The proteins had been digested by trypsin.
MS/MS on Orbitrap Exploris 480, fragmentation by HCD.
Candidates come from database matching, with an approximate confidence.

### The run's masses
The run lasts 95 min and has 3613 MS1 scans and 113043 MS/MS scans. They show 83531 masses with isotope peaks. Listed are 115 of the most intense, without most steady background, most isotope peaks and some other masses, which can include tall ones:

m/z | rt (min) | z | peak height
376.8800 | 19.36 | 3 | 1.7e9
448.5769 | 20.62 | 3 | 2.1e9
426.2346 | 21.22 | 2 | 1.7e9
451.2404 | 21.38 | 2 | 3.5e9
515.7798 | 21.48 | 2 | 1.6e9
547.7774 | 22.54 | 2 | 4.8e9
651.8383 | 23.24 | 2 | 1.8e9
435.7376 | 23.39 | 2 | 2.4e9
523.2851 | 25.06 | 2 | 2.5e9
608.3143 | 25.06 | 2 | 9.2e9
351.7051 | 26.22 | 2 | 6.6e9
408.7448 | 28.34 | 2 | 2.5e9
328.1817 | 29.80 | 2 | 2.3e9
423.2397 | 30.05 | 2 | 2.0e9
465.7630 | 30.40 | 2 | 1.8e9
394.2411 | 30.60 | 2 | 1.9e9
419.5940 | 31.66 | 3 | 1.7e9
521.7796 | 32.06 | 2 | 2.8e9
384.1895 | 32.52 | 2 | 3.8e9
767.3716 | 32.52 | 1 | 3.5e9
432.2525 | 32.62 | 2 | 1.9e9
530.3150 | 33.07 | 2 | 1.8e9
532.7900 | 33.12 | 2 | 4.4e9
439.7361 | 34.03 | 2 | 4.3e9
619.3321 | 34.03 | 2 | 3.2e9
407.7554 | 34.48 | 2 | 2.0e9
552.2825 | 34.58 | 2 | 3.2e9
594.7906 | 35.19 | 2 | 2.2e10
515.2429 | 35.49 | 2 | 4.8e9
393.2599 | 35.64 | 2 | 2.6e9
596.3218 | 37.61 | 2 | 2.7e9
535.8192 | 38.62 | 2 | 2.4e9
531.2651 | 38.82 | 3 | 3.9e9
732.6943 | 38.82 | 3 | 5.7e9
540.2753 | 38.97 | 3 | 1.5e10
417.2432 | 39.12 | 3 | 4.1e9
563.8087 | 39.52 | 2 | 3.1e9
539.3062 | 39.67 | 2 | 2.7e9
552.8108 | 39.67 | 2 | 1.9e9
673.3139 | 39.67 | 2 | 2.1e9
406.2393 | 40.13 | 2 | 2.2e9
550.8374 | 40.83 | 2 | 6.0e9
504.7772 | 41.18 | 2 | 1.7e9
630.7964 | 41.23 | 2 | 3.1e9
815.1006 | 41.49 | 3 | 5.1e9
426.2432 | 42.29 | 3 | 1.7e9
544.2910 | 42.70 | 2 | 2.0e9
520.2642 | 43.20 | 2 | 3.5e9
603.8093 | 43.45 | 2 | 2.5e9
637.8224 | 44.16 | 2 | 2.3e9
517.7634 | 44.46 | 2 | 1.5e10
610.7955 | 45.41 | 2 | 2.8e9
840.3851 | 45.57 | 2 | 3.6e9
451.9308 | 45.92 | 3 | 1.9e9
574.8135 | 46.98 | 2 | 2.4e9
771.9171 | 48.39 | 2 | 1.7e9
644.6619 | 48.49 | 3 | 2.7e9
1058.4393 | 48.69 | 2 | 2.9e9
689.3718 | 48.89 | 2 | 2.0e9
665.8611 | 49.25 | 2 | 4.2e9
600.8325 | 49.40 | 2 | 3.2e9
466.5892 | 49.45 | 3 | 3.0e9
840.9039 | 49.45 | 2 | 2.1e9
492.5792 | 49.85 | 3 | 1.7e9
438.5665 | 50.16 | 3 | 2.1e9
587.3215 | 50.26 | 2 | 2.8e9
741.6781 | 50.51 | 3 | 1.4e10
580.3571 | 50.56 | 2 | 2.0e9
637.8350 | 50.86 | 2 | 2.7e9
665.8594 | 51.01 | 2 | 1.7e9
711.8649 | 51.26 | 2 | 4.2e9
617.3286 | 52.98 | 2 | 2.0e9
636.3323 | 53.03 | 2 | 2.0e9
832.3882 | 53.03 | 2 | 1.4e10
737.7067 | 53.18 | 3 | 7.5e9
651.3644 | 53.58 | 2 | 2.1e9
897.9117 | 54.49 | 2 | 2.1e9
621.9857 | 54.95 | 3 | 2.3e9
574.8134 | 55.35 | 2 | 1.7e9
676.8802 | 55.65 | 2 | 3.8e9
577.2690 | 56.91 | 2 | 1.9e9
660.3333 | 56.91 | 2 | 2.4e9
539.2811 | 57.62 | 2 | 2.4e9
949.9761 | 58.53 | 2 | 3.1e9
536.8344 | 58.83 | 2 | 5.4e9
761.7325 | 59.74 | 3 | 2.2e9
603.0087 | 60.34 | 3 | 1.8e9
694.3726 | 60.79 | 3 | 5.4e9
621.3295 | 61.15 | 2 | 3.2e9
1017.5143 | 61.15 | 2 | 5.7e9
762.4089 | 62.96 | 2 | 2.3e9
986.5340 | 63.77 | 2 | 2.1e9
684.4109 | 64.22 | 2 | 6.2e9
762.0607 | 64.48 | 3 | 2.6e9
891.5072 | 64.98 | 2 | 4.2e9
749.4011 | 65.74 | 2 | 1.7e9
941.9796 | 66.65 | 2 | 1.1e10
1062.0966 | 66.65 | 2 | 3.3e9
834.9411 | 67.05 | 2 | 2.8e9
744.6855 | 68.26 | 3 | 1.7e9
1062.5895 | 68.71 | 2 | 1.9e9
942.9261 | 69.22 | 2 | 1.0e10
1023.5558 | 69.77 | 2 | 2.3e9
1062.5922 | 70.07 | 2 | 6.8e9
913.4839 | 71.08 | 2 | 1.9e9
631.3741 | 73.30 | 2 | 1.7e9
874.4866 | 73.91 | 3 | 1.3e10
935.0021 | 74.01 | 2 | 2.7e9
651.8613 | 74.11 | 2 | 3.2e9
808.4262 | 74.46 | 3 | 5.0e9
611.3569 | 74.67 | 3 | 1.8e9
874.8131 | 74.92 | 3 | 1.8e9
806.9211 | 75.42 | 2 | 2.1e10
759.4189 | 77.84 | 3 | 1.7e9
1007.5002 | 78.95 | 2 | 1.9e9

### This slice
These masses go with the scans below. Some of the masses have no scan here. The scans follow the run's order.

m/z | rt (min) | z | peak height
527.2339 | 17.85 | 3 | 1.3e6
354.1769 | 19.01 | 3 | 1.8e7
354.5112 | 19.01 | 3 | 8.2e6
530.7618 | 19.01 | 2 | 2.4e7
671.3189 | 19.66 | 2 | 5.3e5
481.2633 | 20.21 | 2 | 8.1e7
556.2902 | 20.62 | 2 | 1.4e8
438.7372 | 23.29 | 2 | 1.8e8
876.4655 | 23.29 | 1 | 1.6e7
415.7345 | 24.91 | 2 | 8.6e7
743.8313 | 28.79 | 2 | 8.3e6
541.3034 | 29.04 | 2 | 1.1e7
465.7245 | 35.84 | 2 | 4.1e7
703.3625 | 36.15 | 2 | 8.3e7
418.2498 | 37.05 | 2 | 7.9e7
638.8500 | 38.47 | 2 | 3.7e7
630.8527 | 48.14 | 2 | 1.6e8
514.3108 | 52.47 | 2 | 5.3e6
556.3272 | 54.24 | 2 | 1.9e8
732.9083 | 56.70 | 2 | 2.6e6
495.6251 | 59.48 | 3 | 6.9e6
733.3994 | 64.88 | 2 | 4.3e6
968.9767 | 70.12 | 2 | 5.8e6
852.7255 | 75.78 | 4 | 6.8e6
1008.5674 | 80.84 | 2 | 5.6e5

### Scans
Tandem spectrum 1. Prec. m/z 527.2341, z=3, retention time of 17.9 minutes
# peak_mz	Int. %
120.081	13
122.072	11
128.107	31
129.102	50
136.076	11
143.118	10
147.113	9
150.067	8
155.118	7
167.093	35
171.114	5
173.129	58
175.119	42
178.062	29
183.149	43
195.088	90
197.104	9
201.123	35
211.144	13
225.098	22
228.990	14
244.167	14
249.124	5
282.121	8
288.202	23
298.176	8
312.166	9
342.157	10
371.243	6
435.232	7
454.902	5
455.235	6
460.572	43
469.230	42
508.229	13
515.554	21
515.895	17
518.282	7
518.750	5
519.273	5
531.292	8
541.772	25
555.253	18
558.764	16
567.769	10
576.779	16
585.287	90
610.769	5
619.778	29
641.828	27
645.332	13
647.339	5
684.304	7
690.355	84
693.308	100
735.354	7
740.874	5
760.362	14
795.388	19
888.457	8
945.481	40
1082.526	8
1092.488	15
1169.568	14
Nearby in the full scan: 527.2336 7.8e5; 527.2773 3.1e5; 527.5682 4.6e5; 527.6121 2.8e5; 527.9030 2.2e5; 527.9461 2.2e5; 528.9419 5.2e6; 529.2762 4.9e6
Best match: GHFEGDGQEYRER
Reliability: good
Identified fragments: 175.119 -> y1, 312.166 -> y4(2+), 469.230 -> y7(2+), 555.253 -> y9(2+), 619.778 -> y10(2+), 693.308 -> y11(2+), 508.229 -> y12(3+), 195.088 -> b2, 342.157 -> b3, 610.769 -> y10-H2O(2+), 684.304 -> y11-H2O(2+), 167.093 -> a2, 120.081 -> imm F, 136.076 -> imm Y

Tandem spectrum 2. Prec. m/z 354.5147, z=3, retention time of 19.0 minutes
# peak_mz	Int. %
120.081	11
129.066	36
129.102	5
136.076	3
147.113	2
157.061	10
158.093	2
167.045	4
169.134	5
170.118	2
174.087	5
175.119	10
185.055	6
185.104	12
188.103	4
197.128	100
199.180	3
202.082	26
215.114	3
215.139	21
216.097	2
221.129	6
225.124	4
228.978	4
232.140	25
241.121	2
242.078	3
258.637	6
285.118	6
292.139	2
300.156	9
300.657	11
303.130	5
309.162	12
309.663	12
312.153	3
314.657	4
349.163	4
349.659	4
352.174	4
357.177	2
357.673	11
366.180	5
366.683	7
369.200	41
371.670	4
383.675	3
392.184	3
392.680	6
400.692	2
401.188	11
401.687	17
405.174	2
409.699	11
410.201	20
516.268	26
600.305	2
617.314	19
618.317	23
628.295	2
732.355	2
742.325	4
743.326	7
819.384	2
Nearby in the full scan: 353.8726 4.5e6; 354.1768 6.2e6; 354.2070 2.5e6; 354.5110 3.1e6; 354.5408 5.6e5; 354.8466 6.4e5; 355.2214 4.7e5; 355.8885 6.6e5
Best match: EISNTFHGR at M+1
Reliability: good
Identified fragments: 175.119 -> y1, 232.140 -> y2, 369.200 -> y3, 185.104 -> y3(2+), 516.268 -> y4, 258.637 -> y4(2+), 617.314 -> y5, 309.162 -> y5(2+), 366.180 -> y6(2+), 409.699 -> y7(2+), 158.093 -> y1-NH3, 215.114 -> y2-NH3, 352.174 -> y3-NH3, 300.156 -> y5-H2O(2+), 357.177 -> y6-H2O(2+), 357.673 -> y6-NH3(2+), 400.692 -> y7-H2O(2+), 401.188 -> y7-NH3(2+), 225.124 -> b2-H2O, 312.153 -> b3-H2O, 215.139 -> a2, 285.118 -> int(SNT-H2O), 303.130 -> int(SNT), 120.081 -> imm F, 300.657 -> y5-H2O(2+) isotope, 309.663 -> y5(2+) isotope, 366.683 -> y6(2+) isotope, 401.687 -> y7-NH3(2+) isotope, 410.201 -> y7(2+) isotope, 618.317 -> y5 isotope

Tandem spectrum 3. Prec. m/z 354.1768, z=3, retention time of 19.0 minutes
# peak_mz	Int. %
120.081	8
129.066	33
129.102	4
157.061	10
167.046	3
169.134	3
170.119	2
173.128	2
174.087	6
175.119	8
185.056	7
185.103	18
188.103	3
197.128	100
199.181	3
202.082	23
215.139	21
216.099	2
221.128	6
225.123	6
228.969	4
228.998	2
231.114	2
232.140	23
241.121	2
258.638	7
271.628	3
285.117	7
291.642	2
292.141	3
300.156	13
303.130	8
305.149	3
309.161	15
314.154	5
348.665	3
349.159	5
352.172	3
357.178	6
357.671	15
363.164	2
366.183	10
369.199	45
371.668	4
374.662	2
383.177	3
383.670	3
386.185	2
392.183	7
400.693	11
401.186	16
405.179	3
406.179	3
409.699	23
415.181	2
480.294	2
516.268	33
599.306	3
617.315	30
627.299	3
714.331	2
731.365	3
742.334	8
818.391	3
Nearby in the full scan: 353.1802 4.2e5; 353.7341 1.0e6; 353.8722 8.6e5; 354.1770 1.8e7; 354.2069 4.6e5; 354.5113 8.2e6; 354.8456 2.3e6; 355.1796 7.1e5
Best match: EISNTFHGR
Reliability: firm
Identified fragments: 175.119 -> y1, 232.140 -> y2, 369.199 -> y3, 185.103 -> y3(2+), 516.268 -> y4, 258.638 -> y4(2+), 617.315 -> y5, 309.161 -> y5(2+), 731.365 -> y6, 366.183 -> y6(2+), 818.391 -> y7, 409.699 -> y7(2+), 352.172 -> y3-NH3, 599.306 -> y5-H2O, 300.156 -> y5-H2O(2+), 714.331 -> y6-NH3, 357.178 -> y6-H2O(2+), 357.671 -> y6-NH3(2+), 400.693 -> y7-H2O(2+), 401.186 -> y7-NH3(2+), 225.123 -> b2-H2O, 215.139 -> a2, 174.087 -> int(SN-CO), 188.103 -> int(NT-CO), 202.082 -> int(SN), 216.099 -> int(NT), 303.130 -> int(SNT), 363.164 -> int(NTF), 386.185 -> int(TFH), 120.081 -> imm F

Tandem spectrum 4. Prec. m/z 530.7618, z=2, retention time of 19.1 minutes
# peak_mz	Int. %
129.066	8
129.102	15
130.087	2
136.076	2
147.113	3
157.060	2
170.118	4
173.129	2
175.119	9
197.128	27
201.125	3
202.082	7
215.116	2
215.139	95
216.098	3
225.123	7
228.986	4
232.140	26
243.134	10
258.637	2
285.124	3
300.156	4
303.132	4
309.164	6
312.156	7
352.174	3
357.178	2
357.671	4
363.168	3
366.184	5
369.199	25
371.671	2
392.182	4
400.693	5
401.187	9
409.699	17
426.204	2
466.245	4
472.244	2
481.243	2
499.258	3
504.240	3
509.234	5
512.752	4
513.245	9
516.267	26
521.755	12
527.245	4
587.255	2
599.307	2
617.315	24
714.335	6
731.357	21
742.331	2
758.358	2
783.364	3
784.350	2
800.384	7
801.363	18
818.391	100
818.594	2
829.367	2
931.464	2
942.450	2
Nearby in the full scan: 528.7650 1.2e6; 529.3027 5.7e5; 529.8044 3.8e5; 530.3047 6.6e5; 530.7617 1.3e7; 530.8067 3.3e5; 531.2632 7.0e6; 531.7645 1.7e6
The same neutral mass as scan 3, at another charge and at about the same time. Shared peaks include scan 3's y4, y4(2+), y5, y5(2+), y6, y6(2+), y7 and y7(2+).
Best match: EISNTFHGR
Reliability: firm
Identified fragments: 175.119 -> y1, 232.140 -> y2, 369.199 -> y3, 516.267 -> y4, 258.637 -> y4(2+), 617.315 -> y5, 309.164 -> y5(2+), 731.357 -> y6, 366.184 -> y6(2+), 818.391 -> y7, 409.699 -> y7(2+), 466.245 -> y8(2+), 243.134 -> b2, 215.116 -> y2-NH3, 352.174 -> y3-NH3, 599.307 -> y5-H2O, 300.156 -> y5-H2O(2+), 714.335 -> y6-NH3, 357.178 -> y6-H2O(2+), 357.671 -> y6-NH3(2+), 800.384 -> y7-H2O, 801.363 -> y7-NH3, 400.693 -> y7-H2O(2+), 401.187 -> y7-NH3(2+), 225.123 -> b2-H2O, 312.156 -> b3-H2O, 527.245 -> b5-H2O, 215.139 -> a2, 521.755 -> prec-H2O(2+), 173.129 -> int(IS-CO), 201.125 -> int(IS), 202.082 -> int(SN), 216.098 -> int(NT), 303.132 -> int(SNT), 363.168 -> int(NTF)

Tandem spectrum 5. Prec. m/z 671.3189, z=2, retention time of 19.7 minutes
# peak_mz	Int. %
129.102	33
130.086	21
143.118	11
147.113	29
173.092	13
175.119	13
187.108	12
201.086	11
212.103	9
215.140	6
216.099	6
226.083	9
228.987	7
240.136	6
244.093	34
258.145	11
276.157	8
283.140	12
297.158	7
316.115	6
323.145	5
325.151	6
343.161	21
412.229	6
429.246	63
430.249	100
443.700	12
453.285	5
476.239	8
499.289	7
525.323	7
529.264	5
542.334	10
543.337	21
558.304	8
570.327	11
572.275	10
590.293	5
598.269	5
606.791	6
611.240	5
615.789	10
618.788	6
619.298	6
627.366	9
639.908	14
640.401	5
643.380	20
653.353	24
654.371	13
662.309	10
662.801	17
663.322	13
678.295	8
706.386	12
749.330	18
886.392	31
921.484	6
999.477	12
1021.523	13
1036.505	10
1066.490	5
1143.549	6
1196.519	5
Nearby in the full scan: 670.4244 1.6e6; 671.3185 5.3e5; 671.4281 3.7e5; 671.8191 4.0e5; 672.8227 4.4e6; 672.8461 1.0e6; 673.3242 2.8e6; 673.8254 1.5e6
Best match: ENVIHASDAEEK
Reliability: firm
Identified fragments: 147.113 -> y1, 276.157 -> y2, 476.239 -> y4, 678.295 -> y6, 749.330 -> y7, 886.392 -> y8, 443.700 -> y8(2+), 999.477 -> y9, 606.791 -> y11(2+), 244.093 -> b2, 343.161 -> b3, 1066.490 -> b10, 598.269 -> b11(2+), 129.102 -> y1-H2O, 130.086 -> y1-NH3, 258.145 -> y2-H2O, 226.083 -> b2-H2O, 325.151 -> b3-H2O, 216.099 -> a2, 662.309 -> prec-H2O(2+), 662.801 -> prec-NH3(2+), 316.115 -> int(DAE)

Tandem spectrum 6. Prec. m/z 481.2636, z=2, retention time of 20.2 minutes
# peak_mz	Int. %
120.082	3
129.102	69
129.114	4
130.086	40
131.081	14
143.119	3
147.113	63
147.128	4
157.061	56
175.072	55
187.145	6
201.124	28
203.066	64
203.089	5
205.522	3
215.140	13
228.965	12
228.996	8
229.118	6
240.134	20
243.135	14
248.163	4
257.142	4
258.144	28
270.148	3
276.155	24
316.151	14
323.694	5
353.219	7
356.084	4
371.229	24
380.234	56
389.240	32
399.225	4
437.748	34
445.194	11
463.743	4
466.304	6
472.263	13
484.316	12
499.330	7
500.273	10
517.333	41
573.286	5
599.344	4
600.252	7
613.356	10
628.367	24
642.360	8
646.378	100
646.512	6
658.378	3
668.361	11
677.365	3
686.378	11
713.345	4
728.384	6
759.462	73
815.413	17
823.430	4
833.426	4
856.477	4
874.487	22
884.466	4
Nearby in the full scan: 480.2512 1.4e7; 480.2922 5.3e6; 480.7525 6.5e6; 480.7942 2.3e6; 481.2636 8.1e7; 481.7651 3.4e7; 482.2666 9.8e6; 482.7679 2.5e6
Best match: SDIEKLEK
Reliability: firm
Identified fragments: 147.113 -> y1, 276.155 -> y2, 389.240 -> y3, 517.333 -> y4, 646.378 -> y5, 323.694 -> y5(2+), 759.462 -> y6, 380.234 -> y6(2+), 874.487 -> y7, 437.748 -> y7(2+), 203.066 -> b2, 316.151 -> b3, 445.194 -> b4, 573.286 -> b5, 686.378 -> b6, 815.413 -> b7, 129.102 -> y1-H2O, 130.086 -> y1-NH3, 258.144 -> y2-H2O, 371.229 -> y3-H2O, 499.330 -> y4-H2O, 628.367 -> y5-H2O, 856.477 -> y7-H2O, 668.361 -> b6-H2O, 175.072 -> a2, 658.378 -> a6, 472.263 -> prec-H2O(2+), 201.124 -> int(DI-CO), 215.140 -> int(IE-CO), 229.118 -> int(DI), 243.135 -> int(IE), 484.316 -> int(IEKL), 500.273 -> int(EKLE)

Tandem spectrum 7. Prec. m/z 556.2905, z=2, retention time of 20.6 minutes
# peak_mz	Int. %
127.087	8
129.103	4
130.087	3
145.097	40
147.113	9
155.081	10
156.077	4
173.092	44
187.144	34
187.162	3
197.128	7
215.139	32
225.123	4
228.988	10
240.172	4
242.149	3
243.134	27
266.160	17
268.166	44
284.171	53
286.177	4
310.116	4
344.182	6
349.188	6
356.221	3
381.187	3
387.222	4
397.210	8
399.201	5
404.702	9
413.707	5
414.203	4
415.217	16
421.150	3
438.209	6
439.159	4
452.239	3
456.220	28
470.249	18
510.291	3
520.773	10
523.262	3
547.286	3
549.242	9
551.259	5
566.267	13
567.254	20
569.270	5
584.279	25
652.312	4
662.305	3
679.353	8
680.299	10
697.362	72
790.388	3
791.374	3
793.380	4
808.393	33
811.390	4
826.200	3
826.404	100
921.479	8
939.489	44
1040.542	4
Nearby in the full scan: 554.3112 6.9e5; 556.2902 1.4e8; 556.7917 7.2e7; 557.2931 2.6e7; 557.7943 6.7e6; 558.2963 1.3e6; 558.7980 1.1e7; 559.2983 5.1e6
Best match: no peptide assigned

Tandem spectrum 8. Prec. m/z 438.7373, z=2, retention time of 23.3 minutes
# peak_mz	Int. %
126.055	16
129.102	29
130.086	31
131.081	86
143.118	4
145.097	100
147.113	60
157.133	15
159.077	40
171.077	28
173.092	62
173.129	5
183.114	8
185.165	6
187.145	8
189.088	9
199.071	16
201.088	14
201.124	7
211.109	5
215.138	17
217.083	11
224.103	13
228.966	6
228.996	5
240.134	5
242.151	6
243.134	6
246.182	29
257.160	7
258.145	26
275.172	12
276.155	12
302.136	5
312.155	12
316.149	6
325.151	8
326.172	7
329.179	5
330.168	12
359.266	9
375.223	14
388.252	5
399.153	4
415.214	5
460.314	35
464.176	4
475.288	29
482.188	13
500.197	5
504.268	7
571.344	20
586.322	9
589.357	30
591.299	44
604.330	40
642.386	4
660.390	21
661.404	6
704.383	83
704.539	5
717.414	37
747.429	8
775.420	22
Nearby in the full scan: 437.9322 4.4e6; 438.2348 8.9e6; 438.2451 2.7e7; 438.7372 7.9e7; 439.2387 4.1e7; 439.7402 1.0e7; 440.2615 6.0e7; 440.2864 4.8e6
Best match: TALSEVEK
Reliability: firm
Identified fragments: 147.113 -> y1, 276.155 -> y2, 375.223 -> y3, 504.268 -> y4, 591.299 -> y5, 704.383 -> y6, 775.420 -> y7, 173.092 -> b2, 129.102 -> y1-H2O, 130.086 -> y1-NH3, 258.145 -> y2-H2O, 145.097 -> a2, 312.155 -> int(LSE-H2O), 316.149 -> int(SEV), 330.168 -> int(LSE)

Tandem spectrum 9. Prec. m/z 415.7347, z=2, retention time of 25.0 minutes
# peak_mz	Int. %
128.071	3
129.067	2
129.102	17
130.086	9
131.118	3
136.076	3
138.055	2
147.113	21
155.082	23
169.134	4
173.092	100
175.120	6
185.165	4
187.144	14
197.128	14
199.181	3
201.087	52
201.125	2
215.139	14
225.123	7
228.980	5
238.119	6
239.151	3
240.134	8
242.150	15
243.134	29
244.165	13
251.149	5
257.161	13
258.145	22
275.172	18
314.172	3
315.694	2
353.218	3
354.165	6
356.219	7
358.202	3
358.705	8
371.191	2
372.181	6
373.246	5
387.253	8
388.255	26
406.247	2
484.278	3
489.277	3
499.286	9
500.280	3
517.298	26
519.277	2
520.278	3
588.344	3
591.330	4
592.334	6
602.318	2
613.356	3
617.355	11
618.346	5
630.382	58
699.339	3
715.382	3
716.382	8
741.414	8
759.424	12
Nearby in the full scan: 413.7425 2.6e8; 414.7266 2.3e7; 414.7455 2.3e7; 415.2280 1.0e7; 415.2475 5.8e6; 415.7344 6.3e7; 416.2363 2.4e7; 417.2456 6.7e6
Best match: AELELQK
Reliability: firm
Identified fragments: 147.113 -> y1, 275.172 -> y2, 388.255 -> y3, 517.298 -> y4, 630.382 -> y5, 315.694 -> y5(2+), 759.424 -> y6, 201.087 -> b2, 314.172 -> b3, 129.102 -> y1-H2O, 130.086 -> y1-NH3, 257.161 -> y2-H2O, 258.145 -> y2-NH3, 499.286 -> y4-H2O, 613.356 -> y5-NH3, 741.414 -> y6-H2O, 173.092 -> a2, 215.139 -> int(EL-CO), 225.123 -> int(EL-H2O), 242.150 -> int(LQ), 243.134 -> int(EL), 356.219 -> int(LEL), 371.191 -> int(ELQ), 484.278 -> int(LELQ)

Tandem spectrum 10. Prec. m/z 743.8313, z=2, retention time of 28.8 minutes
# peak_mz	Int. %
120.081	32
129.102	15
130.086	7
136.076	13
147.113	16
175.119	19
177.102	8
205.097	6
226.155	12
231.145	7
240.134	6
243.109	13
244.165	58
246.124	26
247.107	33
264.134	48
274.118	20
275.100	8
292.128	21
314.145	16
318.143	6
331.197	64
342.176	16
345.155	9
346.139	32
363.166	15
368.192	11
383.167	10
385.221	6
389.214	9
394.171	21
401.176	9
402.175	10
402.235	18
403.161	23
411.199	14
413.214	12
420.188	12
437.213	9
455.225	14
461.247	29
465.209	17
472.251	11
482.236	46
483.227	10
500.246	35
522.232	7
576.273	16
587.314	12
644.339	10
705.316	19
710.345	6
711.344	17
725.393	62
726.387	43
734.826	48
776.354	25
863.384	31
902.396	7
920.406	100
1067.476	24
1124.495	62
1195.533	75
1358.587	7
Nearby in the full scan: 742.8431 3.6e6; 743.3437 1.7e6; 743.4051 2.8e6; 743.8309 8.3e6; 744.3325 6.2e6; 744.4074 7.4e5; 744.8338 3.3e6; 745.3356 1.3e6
Best match: QYAGFGSAEDTNAR
Reliability: firm
Identified fragments: 175.119 -> y1, 461.247 -> y4, 576.273 -> y5, 705.316 -> y6, 776.354 -> y7, 863.384 -> y8, 920.406 -> y9, 1067.476 -> y10, 1124.495 -> y11, 1195.533 -> y12, 1358.587 -> y13, 292.128 -> b2, 363.166 -> b3, 420.188 -> b4, 902.396 -> y9-H2O, 274.118 -> b2-H2O, 275.100 -> b2-NH3, 345.155 -> b3-H2O, 346.139 -> b3-NH3, 402.175 -> b4-H2O, 403.161 -> b4-NH3, 264.134 -> a2, 734.826 -> prec-H2O(2+), 177.102 -> int(GF-CO), 205.097 -> int(GF), 120.081 -> imm F, 136.076 -> imm Y

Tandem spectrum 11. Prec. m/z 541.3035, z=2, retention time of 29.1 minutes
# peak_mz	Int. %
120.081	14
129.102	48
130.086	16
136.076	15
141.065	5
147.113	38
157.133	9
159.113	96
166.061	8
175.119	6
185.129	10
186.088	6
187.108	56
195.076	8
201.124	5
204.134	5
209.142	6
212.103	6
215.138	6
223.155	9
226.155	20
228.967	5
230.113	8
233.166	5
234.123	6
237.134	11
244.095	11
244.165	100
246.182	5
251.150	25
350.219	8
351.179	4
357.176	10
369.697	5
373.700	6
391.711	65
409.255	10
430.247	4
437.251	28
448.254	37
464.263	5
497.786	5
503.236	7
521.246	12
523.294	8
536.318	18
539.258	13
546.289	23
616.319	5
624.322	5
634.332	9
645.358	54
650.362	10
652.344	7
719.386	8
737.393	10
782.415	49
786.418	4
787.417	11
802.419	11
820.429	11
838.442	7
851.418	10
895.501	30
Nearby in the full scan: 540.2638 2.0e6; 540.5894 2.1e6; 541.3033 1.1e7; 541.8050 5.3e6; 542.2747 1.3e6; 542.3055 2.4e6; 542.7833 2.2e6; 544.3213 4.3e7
Best match: SVLHVNSTPK
Reliability: firm
Identified fragments: 147.113 -> y1, 244.165 -> y2, 546.289 -> y5, 645.358 -> y6, 782.415 -> y7, 391.711 -> y7(2+), 895.501 -> y8, 448.254 -> y8(2+), 497.786 -> y9(2+), 187.108 -> b2, 437.251 -> b4, 536.318 -> b5, 650.362 -> b6, 737.393 -> b7, 838.442 -> b8, 129.102 -> y1-H2O, 130.086 -> y1-NH3, 226.155 -> y2-H2O, 719.386 -> b7-H2O, 820.429 -> b8-H2O, 159.113 -> a2, 409.255 -> a4, 223.155 -> int(LH-CO), 237.134 -> int(HV), 251.150 -> int(LH), 350.219 -> int(VLH), 351.179 -> int(HVN), 464.263 -> int(LHVN)

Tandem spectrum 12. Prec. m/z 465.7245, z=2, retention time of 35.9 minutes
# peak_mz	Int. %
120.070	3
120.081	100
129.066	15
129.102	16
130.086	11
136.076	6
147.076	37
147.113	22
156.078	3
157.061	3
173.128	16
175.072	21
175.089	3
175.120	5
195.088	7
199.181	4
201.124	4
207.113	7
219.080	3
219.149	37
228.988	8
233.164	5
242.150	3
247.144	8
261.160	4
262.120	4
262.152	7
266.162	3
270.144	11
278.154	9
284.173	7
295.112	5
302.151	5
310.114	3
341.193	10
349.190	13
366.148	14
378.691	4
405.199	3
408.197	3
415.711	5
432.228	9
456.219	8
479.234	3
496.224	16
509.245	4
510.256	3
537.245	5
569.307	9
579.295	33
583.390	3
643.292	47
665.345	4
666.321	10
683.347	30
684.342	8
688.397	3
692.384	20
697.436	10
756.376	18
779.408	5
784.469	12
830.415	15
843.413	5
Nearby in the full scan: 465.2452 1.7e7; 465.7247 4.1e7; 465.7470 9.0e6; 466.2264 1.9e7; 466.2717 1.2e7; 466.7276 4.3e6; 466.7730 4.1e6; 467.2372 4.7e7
Best match: SSLFM[Oxidation]AMK
Reliability: firm
Identified fragments: 147.113 -> y1, 278.154 -> y2, 349.190 -> y3, 496.224 -> y4, 643.292 -> y5, 756.376 -> y6, 378.691 -> y6(2+), 843.413 -> y7, 175.072 -> b2, 129.102 -> y1-H2O, 130.086 -> y1-NH3, 432.228 -> y4-CH4SO, 579.295 -> y5-CH4SO, 692.384 -> y6-CH4SO, 779.408 -> y7-CH4SO, 157.061 -> b2-H2O, 270.144 -> b3-H2O, 147.076 -> a2, 173.128 -> int(SL-CO), 201.124 -> int(SL), 219.080 -> int(M[Oxidation]A), 233.164 -> int(LF-CO), 261.160 -> int(LF), 295.112 -> int(FM[Oxidation]), 366.148 -> int(FM[Oxidation]A), 408.197 -> int(LFM[Oxidation]), 479.234 -> int(LFM[Oxidation]A), 120.081 -> imm F

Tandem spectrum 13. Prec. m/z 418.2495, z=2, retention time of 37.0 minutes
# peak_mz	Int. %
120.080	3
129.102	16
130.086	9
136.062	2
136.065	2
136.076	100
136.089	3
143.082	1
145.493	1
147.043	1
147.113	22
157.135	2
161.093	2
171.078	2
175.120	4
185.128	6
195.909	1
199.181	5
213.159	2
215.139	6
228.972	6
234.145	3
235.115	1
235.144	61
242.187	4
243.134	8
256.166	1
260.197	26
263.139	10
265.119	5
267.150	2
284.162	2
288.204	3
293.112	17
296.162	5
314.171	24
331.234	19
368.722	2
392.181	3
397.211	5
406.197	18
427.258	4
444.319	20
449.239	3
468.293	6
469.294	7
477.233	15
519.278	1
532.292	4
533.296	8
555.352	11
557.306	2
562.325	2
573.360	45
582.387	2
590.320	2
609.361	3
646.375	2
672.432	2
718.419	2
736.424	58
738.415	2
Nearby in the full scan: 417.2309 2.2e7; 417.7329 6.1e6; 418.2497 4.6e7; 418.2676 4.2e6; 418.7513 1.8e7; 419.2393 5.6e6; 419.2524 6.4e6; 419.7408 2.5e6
Best match: VYELALK
Reliability: firm
Identified fragments: 147.113 -> y1, 260.197 -> y2, 331.234 -> y3, 444.319 -> y4, 573.360 -> y5, 736.424 -> y6, 263.139 -> b2, 392.181 -> b3, 129.102 -> y1-H2O, 130.086 -> y1-NH3, 242.187 -> y2-H2O, 555.352 -> y5-H2O, 718.419 -> y6-H2O, 235.144 -> a2, 157.135 -> int(LA-CO), 185.128 -> int(LA), 215.139 -> int(EL-CO), 243.134 -> int(EL), 265.119 -> int(YE-CO), 293.112 -> int(YE), 296.162 -> int(ELA-H2O), 314.171 -> int(ELA), 406.197 -> int(YEL), 427.258 -> int(ELAL), 477.233 -> int(YELA), 136.076 -> imm Y

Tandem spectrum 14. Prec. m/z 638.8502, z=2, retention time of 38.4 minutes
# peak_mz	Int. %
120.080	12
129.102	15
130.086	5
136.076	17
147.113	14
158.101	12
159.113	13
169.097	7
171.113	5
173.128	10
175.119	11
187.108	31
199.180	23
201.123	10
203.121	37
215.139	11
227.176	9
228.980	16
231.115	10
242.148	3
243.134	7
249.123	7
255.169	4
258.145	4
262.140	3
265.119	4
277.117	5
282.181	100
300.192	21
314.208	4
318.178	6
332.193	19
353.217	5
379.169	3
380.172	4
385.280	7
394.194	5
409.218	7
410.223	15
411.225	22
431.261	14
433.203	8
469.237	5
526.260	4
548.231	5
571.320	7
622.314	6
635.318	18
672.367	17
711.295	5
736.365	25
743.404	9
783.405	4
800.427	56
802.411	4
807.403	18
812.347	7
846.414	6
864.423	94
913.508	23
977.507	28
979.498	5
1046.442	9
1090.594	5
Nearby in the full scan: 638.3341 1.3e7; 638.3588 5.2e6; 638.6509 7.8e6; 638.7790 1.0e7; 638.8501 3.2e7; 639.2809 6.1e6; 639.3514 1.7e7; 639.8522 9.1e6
Best match: VSLLGATGM[Oxidation]VGQK
Reliability: firm
Identified fragments: 147.113 -> y1, 332.193 -> y3, 431.261 -> y4, 635.318 -> y6, 736.365 -> y7, 807.403 -> y8, 864.423 -> y9, 977.507 -> y10, 1090.594 -> y11, 187.108 -> b2, 300.192 -> b3, 129.102 -> y1-H2O, 130.086 -> y1-NH3, 258.145 -> y2-NH3, 571.320 -> y6-CH4SO, 672.367 -> y7-CH4SO, 743.404 -> y8-CH4SO, 800.427 -> y9-CH4SO, 846.414 -> y9-H2O, 913.508 -> y10-CH4SO, 169.097 -> b2-H2O, 282.181 -> b3-H2O, 159.113 -> a2, 171.113 -> int(LG), 173.128 -> int(SL-CO), 199.180 -> int(LL-CO), 201.123 -> int(SL), 227.176 -> int(LL), 242.148 -> int(LGA), 314.208 -> int(SLL)

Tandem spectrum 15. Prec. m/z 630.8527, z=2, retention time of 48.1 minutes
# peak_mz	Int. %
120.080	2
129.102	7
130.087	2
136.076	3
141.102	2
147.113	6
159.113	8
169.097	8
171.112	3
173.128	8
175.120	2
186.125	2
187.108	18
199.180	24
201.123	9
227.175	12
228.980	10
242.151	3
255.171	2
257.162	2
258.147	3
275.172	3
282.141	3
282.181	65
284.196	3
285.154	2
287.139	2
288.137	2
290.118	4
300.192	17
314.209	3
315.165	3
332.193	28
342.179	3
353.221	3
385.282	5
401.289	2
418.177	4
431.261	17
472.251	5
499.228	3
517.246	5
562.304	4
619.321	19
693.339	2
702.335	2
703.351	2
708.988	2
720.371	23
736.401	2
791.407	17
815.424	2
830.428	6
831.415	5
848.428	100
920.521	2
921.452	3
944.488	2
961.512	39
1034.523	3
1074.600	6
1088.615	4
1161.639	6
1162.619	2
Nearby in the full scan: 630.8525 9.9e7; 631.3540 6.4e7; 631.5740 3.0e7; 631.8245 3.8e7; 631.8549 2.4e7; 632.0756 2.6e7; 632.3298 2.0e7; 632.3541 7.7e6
Against scan 14, the neutral mass is about 15.99 Da lighter. The peaks in common include that scan's b2, b3, y1, y3 and y4. Shifted by that mass: that scan's y6 to 619.321, y7 to 720.371, y8 to 791.407, y9 to 848.428, y10 to 961.512.
Best match: VSLLGATGMVGQK
Reliability: firm
Identified fragments: 147.113 -> y1, 275.172 -> y2, 332.193 -> y3, 431.261 -> y4, 562.304 -> y5, 619.321 -> y6, 720.371 -> y7, 791.407 -> y8, 848.428 -> y9, 961.512 -> y10, 1074.600 -> y11, 1161.639 -> y12, 187.108 -> b2, 300.192 -> b3, 129.102 -> y1-H2O, 130.087 -> y1-NH3, 257.162 -> y2-H2O, 258.147 -> y2-NH3, 315.165 -> y3-NH3, 944.488 -> y10-NH3, 472.251 -> y10-H2O(2+), 169.097 -> b2-H2O, 282.181 -> b3-H2O, 159.113 -> a2, 171.112 -> int(LG), 173.128 -> int(SL-CO), 199.180 -> int(LL-CO), 201.123 -> int(SL), 227.175 -> int(LL), 242.151 -> int(LGA), 284.196 -> int(LLG), 285.154 -> int(VGQ), 288.137 -> int(GMV), 290.118 -> int(TGM), 314.209 -> int(SLL)

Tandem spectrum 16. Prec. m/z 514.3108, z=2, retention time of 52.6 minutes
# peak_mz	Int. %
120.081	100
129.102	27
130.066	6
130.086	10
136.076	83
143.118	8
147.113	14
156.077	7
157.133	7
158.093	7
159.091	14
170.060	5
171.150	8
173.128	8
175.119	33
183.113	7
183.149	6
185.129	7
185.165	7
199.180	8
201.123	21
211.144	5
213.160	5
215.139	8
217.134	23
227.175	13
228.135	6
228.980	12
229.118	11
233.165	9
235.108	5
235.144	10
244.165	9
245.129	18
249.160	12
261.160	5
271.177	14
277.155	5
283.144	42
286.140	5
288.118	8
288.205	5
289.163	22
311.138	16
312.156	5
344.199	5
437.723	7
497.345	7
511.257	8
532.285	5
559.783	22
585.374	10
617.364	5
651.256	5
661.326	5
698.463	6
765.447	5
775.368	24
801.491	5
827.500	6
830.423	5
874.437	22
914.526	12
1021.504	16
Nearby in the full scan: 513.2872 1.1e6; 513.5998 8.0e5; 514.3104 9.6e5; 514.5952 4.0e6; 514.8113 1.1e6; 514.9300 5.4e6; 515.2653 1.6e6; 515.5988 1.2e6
Best match: ISELSLLPR
Reliability: good
Identified fragments: 175.119 -> y1, 585.374 -> y5, 698.463 -> y6, 827.500 -> y7, 914.526 -> y8, 201.123 -> b2, 158.093 -> y1-NH3, 183.113 -> b2-H2O, 312.156 -> b3-H2O, 173.128 -> a2

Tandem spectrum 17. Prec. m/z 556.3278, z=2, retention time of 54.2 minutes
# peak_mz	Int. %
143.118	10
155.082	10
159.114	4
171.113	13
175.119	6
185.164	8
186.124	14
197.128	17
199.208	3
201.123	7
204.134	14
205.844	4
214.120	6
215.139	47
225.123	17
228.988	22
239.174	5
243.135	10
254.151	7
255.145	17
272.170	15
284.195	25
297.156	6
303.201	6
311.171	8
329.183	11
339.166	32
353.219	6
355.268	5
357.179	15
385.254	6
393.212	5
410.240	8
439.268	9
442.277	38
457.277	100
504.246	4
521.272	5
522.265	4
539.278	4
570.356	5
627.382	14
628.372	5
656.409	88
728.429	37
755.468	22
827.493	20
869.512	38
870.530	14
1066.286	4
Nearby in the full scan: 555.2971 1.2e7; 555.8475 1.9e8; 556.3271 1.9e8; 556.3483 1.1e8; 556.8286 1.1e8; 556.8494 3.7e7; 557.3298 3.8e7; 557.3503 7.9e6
Best match: ELNVTLGLPR
Reliability: firm
Identified fragments: 175.119 -> y1, 272.170 -> y2, 385.254 -> y3, 442.277 -> y4, 656.409 -> y6, 755.468 -> y7, 869.512 -> y8, 243.135 -> b2, 357.179 -> b3, 255.145 -> y2-NH3, 225.123 -> b2-H2O, 339.166 -> b3-H2O, 539.278 -> b5-H2O, 215.139 -> a2, 329.183 -> a3, 186.124 -> int(NV-CO), 201.123 -> int(VT), 214.120 -> int(NV)
Likely interfering peptide: IGIVTGIPGVGK, charge 2, m/z 555.85; its peaks: 171.113 -> b2, 204.134 -> y2, 284.195 -> b3, 303.201 -> y3, 457.277 -> y5, 627.382 -> y7, 728.429 -> y8, 827.493 -> y9

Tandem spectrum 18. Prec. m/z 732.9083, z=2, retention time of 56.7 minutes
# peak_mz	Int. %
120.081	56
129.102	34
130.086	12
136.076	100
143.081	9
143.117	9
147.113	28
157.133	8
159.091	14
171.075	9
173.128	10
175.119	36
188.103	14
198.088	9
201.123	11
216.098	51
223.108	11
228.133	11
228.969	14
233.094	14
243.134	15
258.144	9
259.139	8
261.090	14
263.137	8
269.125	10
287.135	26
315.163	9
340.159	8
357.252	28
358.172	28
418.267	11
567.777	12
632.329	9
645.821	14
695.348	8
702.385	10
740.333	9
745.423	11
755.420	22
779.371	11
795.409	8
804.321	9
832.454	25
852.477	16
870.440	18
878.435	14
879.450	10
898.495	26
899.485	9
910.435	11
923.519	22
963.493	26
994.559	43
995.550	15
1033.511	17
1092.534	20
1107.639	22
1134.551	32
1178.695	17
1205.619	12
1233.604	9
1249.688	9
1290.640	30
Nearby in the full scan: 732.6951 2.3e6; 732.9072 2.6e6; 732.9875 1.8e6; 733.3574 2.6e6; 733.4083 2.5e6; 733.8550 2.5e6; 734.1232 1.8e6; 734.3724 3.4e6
Best match: NTAAIAASYALTGLK
Reliability: firm
Identified fragments: 147.113 -> y1, 418.267 -> y4, 852.477 -> y8, 923.519 -> y9, 994.559 -> y10, 1107.639 -> y11, 216.098 -> b2, 287.135 -> b3, 358.172 -> b4, 1205.619 -> b13, 129.102 -> y1-H2O, 130.086 -> y1-NH3, 198.088 -> b2-H2O, 269.125 -> b3-H2O, 340.159 -> b4-H2O, 188.103 -> a2, 259.139 -> a3, 136.076 -> imm Y

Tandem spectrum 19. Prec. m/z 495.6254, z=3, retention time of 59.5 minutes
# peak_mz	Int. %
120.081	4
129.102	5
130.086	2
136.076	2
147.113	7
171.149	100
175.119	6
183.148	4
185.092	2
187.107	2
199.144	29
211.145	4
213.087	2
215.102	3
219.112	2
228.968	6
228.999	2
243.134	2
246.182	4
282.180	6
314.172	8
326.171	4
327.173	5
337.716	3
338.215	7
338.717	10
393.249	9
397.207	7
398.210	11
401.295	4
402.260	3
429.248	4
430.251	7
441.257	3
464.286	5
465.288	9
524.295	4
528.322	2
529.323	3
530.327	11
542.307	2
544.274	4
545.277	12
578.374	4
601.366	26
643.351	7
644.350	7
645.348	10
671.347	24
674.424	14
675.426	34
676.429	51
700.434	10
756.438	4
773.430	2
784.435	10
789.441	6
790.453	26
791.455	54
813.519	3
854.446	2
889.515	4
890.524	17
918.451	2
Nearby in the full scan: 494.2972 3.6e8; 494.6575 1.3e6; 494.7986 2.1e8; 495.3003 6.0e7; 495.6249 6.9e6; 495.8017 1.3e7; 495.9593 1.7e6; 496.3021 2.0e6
Best match: RGGIGTELVAELIR at M+1
Reliability: firm
Identified fragments: 175.119 -> y1, 530.327 -> y4, 601.366 -> y5, 700.434 -> y6, 813.519 -> y7, 441.257 -> b5, 542.307 -> b6, 671.347 -> b7, 784.435 -> b8, 524.295 -> b6-H2O, 327.173 -> b7-H2O(2+), 643.351 -> a7, 756.438 -> a8, 644.350 -> a7 isotope

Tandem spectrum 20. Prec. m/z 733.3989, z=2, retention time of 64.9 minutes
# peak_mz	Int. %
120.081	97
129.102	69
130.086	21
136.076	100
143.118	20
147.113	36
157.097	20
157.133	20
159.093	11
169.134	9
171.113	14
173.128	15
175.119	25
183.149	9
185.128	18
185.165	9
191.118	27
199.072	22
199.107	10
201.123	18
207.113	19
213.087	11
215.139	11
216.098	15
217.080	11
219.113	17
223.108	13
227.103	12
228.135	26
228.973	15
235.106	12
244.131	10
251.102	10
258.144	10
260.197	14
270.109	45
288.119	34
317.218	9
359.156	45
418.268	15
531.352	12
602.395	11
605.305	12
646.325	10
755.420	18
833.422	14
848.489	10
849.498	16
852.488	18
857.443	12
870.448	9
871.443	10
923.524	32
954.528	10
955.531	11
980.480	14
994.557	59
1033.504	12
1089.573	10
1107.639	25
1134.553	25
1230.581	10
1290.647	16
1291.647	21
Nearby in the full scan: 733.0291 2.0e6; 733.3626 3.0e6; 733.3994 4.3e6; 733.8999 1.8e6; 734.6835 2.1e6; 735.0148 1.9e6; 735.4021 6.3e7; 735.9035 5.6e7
Compared with scan 18, the neutral mass is about 0.98 Da heavier. The peaks in common include that scan's y1, y4, y8, y9, y10 and y11. Moved by the same mass: scan 18's b2 to 217.080, b3 to 288.119, b4 to 359.156.
Best match: N[Deamidated]TAAIAASYALTGLK
Reliability: firm
Identified fragments: 147.113 -> y1, 260.197 -> y2, 317.218 -> y3, 418.268 -> y4, 531.352 -> y5, 602.395 -> y6, 852.488 -> y8, 923.524 -> y9, 994.557 -> y10, 1107.639 -> y11, 217.080 -> b2, 288.119 -> b3, 359.156 -> b4, 129.102 -> y1-H2O, 130.086 -> y1-NH3, 199.072 -> b2-H2O, 270.109 -> b3-H2O, 244.131 -> int(TAA), 136.076 -> imm Y

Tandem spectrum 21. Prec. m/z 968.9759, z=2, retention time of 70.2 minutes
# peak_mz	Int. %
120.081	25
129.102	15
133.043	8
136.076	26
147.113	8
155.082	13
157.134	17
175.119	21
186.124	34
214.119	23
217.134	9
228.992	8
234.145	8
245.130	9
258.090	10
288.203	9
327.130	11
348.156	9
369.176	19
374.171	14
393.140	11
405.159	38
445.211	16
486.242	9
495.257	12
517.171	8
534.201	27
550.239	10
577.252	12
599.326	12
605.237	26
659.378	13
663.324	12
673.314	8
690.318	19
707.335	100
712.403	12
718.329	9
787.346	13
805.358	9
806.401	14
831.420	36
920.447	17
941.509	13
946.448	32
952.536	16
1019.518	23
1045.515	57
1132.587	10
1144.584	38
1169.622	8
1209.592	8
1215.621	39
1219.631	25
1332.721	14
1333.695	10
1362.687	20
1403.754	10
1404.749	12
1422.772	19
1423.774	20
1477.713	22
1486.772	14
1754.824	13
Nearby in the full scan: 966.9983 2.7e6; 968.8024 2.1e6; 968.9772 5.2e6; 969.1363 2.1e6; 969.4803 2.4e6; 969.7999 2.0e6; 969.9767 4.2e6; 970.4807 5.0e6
Best match: C[Carbamidomethyl]PFEAISIVNVPDNFSK
Reliability: firm
Identified fragments: 147.113 -> y1, 234.145 -> y2, 495.257 -> y4, 707.335 -> y6, 806.401 -> y7, 920.447 -> y8, 1019.518 -> y9, 1132.587 -> y10, 1219.631 -> y11, 1332.721 -> y12, 1403.754 -> y13, 258.090 -> b2, 405.159 -> b3, 534.201 -> b4, 605.237 -> b5, 718.329 -> b6, 805.358 -> b7, 129.102 -> y1-H2O, 690.318 -> y6-NH3, 831.420 -> y15-H2O(2+), 787.346 -> b7-H2O, 133.043 -> a1, 327.130 -> int(PDN), 348.156 -> int(FEA), 374.171 -> int(PFE), 445.211 -> int(PFEA), 120.081 -> imm F, 1404.749 -> y13 isotope
Likely interfering peptide: AIGGYDFAVVDGDEIELR, charge 2, m/z 969.98; its peaks: 175.119 -> y1, 288.203 -> y2, 946.448 -> y8, 1045.515 -> y9, 1144.584 -> y10, 1215.621 -> y11, 1362.687 -> y12, 1477.713 -> y13, 1754.824 -> y16

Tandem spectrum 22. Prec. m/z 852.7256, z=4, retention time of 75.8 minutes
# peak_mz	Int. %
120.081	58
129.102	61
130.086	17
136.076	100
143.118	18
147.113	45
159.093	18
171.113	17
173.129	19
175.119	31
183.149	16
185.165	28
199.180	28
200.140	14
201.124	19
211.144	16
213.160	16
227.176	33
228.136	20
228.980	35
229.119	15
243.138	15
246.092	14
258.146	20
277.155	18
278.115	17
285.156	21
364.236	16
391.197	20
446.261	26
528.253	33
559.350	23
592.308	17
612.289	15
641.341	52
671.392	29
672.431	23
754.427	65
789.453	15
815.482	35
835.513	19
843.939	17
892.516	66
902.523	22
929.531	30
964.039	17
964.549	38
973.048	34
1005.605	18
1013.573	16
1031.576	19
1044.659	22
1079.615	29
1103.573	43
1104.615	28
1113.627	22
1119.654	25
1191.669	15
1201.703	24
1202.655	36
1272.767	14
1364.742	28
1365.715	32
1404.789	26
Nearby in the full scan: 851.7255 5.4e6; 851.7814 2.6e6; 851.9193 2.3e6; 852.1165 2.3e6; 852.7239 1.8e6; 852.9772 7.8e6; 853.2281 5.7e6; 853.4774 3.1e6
Best match: NYIHLIPLVERPAILDSVNMNLGYILAVEK
Reliability: firm
Identified fragments: 147.113 -> y1, 446.261 -> y4, 559.350 -> y5, 672.431 -> y6, 892.516 -> y8, 1005.605 -> y9, 1119.654 -> y10, 1364.742 -> y12, 278.115 -> b2, 391.197 -> b3, 528.253 -> b4, 641.341 -> b5, 754.427 -> b6, 964.549 -> b8, 815.482 -> b14(2+), 929.531 -> b16(2+), 973.048 -> b17(2+), 1079.615 -> b19(2+), 129.102 -> y1-H2O, 130.086 -> y1-NH3, 258.146 -> y2-H2O, 964.039 -> b17-H2O(2+), 1013.573 -> b18-H2O(2+), 143.118 -> int(LG-CO), 171.113 -> int(LG), 183.149 -> int(IP-CO), 185.165 -> int(LV-CO), 199.180 -> int(LI-CO), 200.140 -> int(NL-CO), 201.124 -> int(VE-CO), 211.144 -> int(IP), 213.160 -> int(LV), 227.176 -> int(LI), 228.136 -> int(NL), 229.119 -> int(VE), 246.092 -> int(NM), 277.155 -> int(YI), 285.156 -> int(NLG), 364.236 -> int(IHL), 136.076 -> imm Y

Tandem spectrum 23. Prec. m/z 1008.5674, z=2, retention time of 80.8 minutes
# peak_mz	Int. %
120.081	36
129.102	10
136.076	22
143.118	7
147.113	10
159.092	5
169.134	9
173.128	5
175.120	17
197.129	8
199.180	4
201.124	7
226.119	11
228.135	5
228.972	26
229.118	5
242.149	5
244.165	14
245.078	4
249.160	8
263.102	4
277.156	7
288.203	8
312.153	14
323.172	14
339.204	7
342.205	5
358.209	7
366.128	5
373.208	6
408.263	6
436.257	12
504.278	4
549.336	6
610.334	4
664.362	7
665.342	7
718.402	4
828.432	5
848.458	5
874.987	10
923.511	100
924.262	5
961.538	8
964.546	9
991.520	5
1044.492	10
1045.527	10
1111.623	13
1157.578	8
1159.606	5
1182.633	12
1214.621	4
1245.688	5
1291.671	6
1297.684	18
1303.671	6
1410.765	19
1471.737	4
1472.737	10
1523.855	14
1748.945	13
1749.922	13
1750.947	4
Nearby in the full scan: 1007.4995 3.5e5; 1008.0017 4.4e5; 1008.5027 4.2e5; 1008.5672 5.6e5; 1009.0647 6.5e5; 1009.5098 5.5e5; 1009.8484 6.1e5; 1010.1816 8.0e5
Best match: GIPPQIIDAFFVTLSEIR
Reliability: good
Identified fragments: 175.120 -> y1, 288.203 -> y2, 504.278 -> y4, 718.402 -> y6, 964.546 -> y8, 1111.623 -> y9, 1297.684 -> y11, 1410.765 -> y12, 1523.855 -> y13, 1748.945 -> y15, 874.987 -> y15(2+), 923.511 -> y16(2+), 143.118 -> a2, 173.128 -> int(VT-CO), 201.124 -> int(VT), 226.119 -> int(PQ), 229.118 -> int(ID), 242.149 -> int(QI), 323.172 -> int(PPQ), 339.204 -> int(PQI), 342.205 -> int(IID), 436.257 -> int(IPPQ), 120.081 -> imm F

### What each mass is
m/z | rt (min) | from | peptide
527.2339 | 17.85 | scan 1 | GHFEGDGQEYRER
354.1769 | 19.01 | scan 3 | EISNTFHGR
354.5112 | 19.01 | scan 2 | EISNTFHGR at M+1
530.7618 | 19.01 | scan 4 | EISNTFHGR
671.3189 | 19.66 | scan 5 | ENVIHASDAEEK
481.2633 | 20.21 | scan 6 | SDIEKLEK
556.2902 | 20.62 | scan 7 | not assigned
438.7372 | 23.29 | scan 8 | TALSEVEK
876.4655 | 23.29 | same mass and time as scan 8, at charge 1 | TALSEVEK
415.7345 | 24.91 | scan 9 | AELELQK
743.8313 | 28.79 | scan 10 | QYAGFGSAEDTNAR
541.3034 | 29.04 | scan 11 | SVLHVNSTPK
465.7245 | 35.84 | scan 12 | SSLFM[Oxidation]AMK
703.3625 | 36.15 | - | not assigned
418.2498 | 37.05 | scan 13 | VYELALK
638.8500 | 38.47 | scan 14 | VSLLGATGM[Oxidation]VGQK
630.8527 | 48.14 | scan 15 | VSLLGATGMVGQK
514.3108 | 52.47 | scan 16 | ISELSLLPR
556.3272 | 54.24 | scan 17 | ELNVTLGLPR
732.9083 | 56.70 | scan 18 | NTAAIAASYALTGLK
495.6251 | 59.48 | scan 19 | RGGIGTELVAELIR at M+1
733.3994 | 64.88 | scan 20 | N[Deamidated]TAAIAASYALTGLK
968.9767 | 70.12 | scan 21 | C[Carbamidomethyl]PFEAISIVNVPDNFSK
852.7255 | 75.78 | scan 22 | NYIHLIPLVERPAILDSVNMNLGYILAVEK
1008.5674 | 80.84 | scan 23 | GIPPQIIDAFFVTLSEIR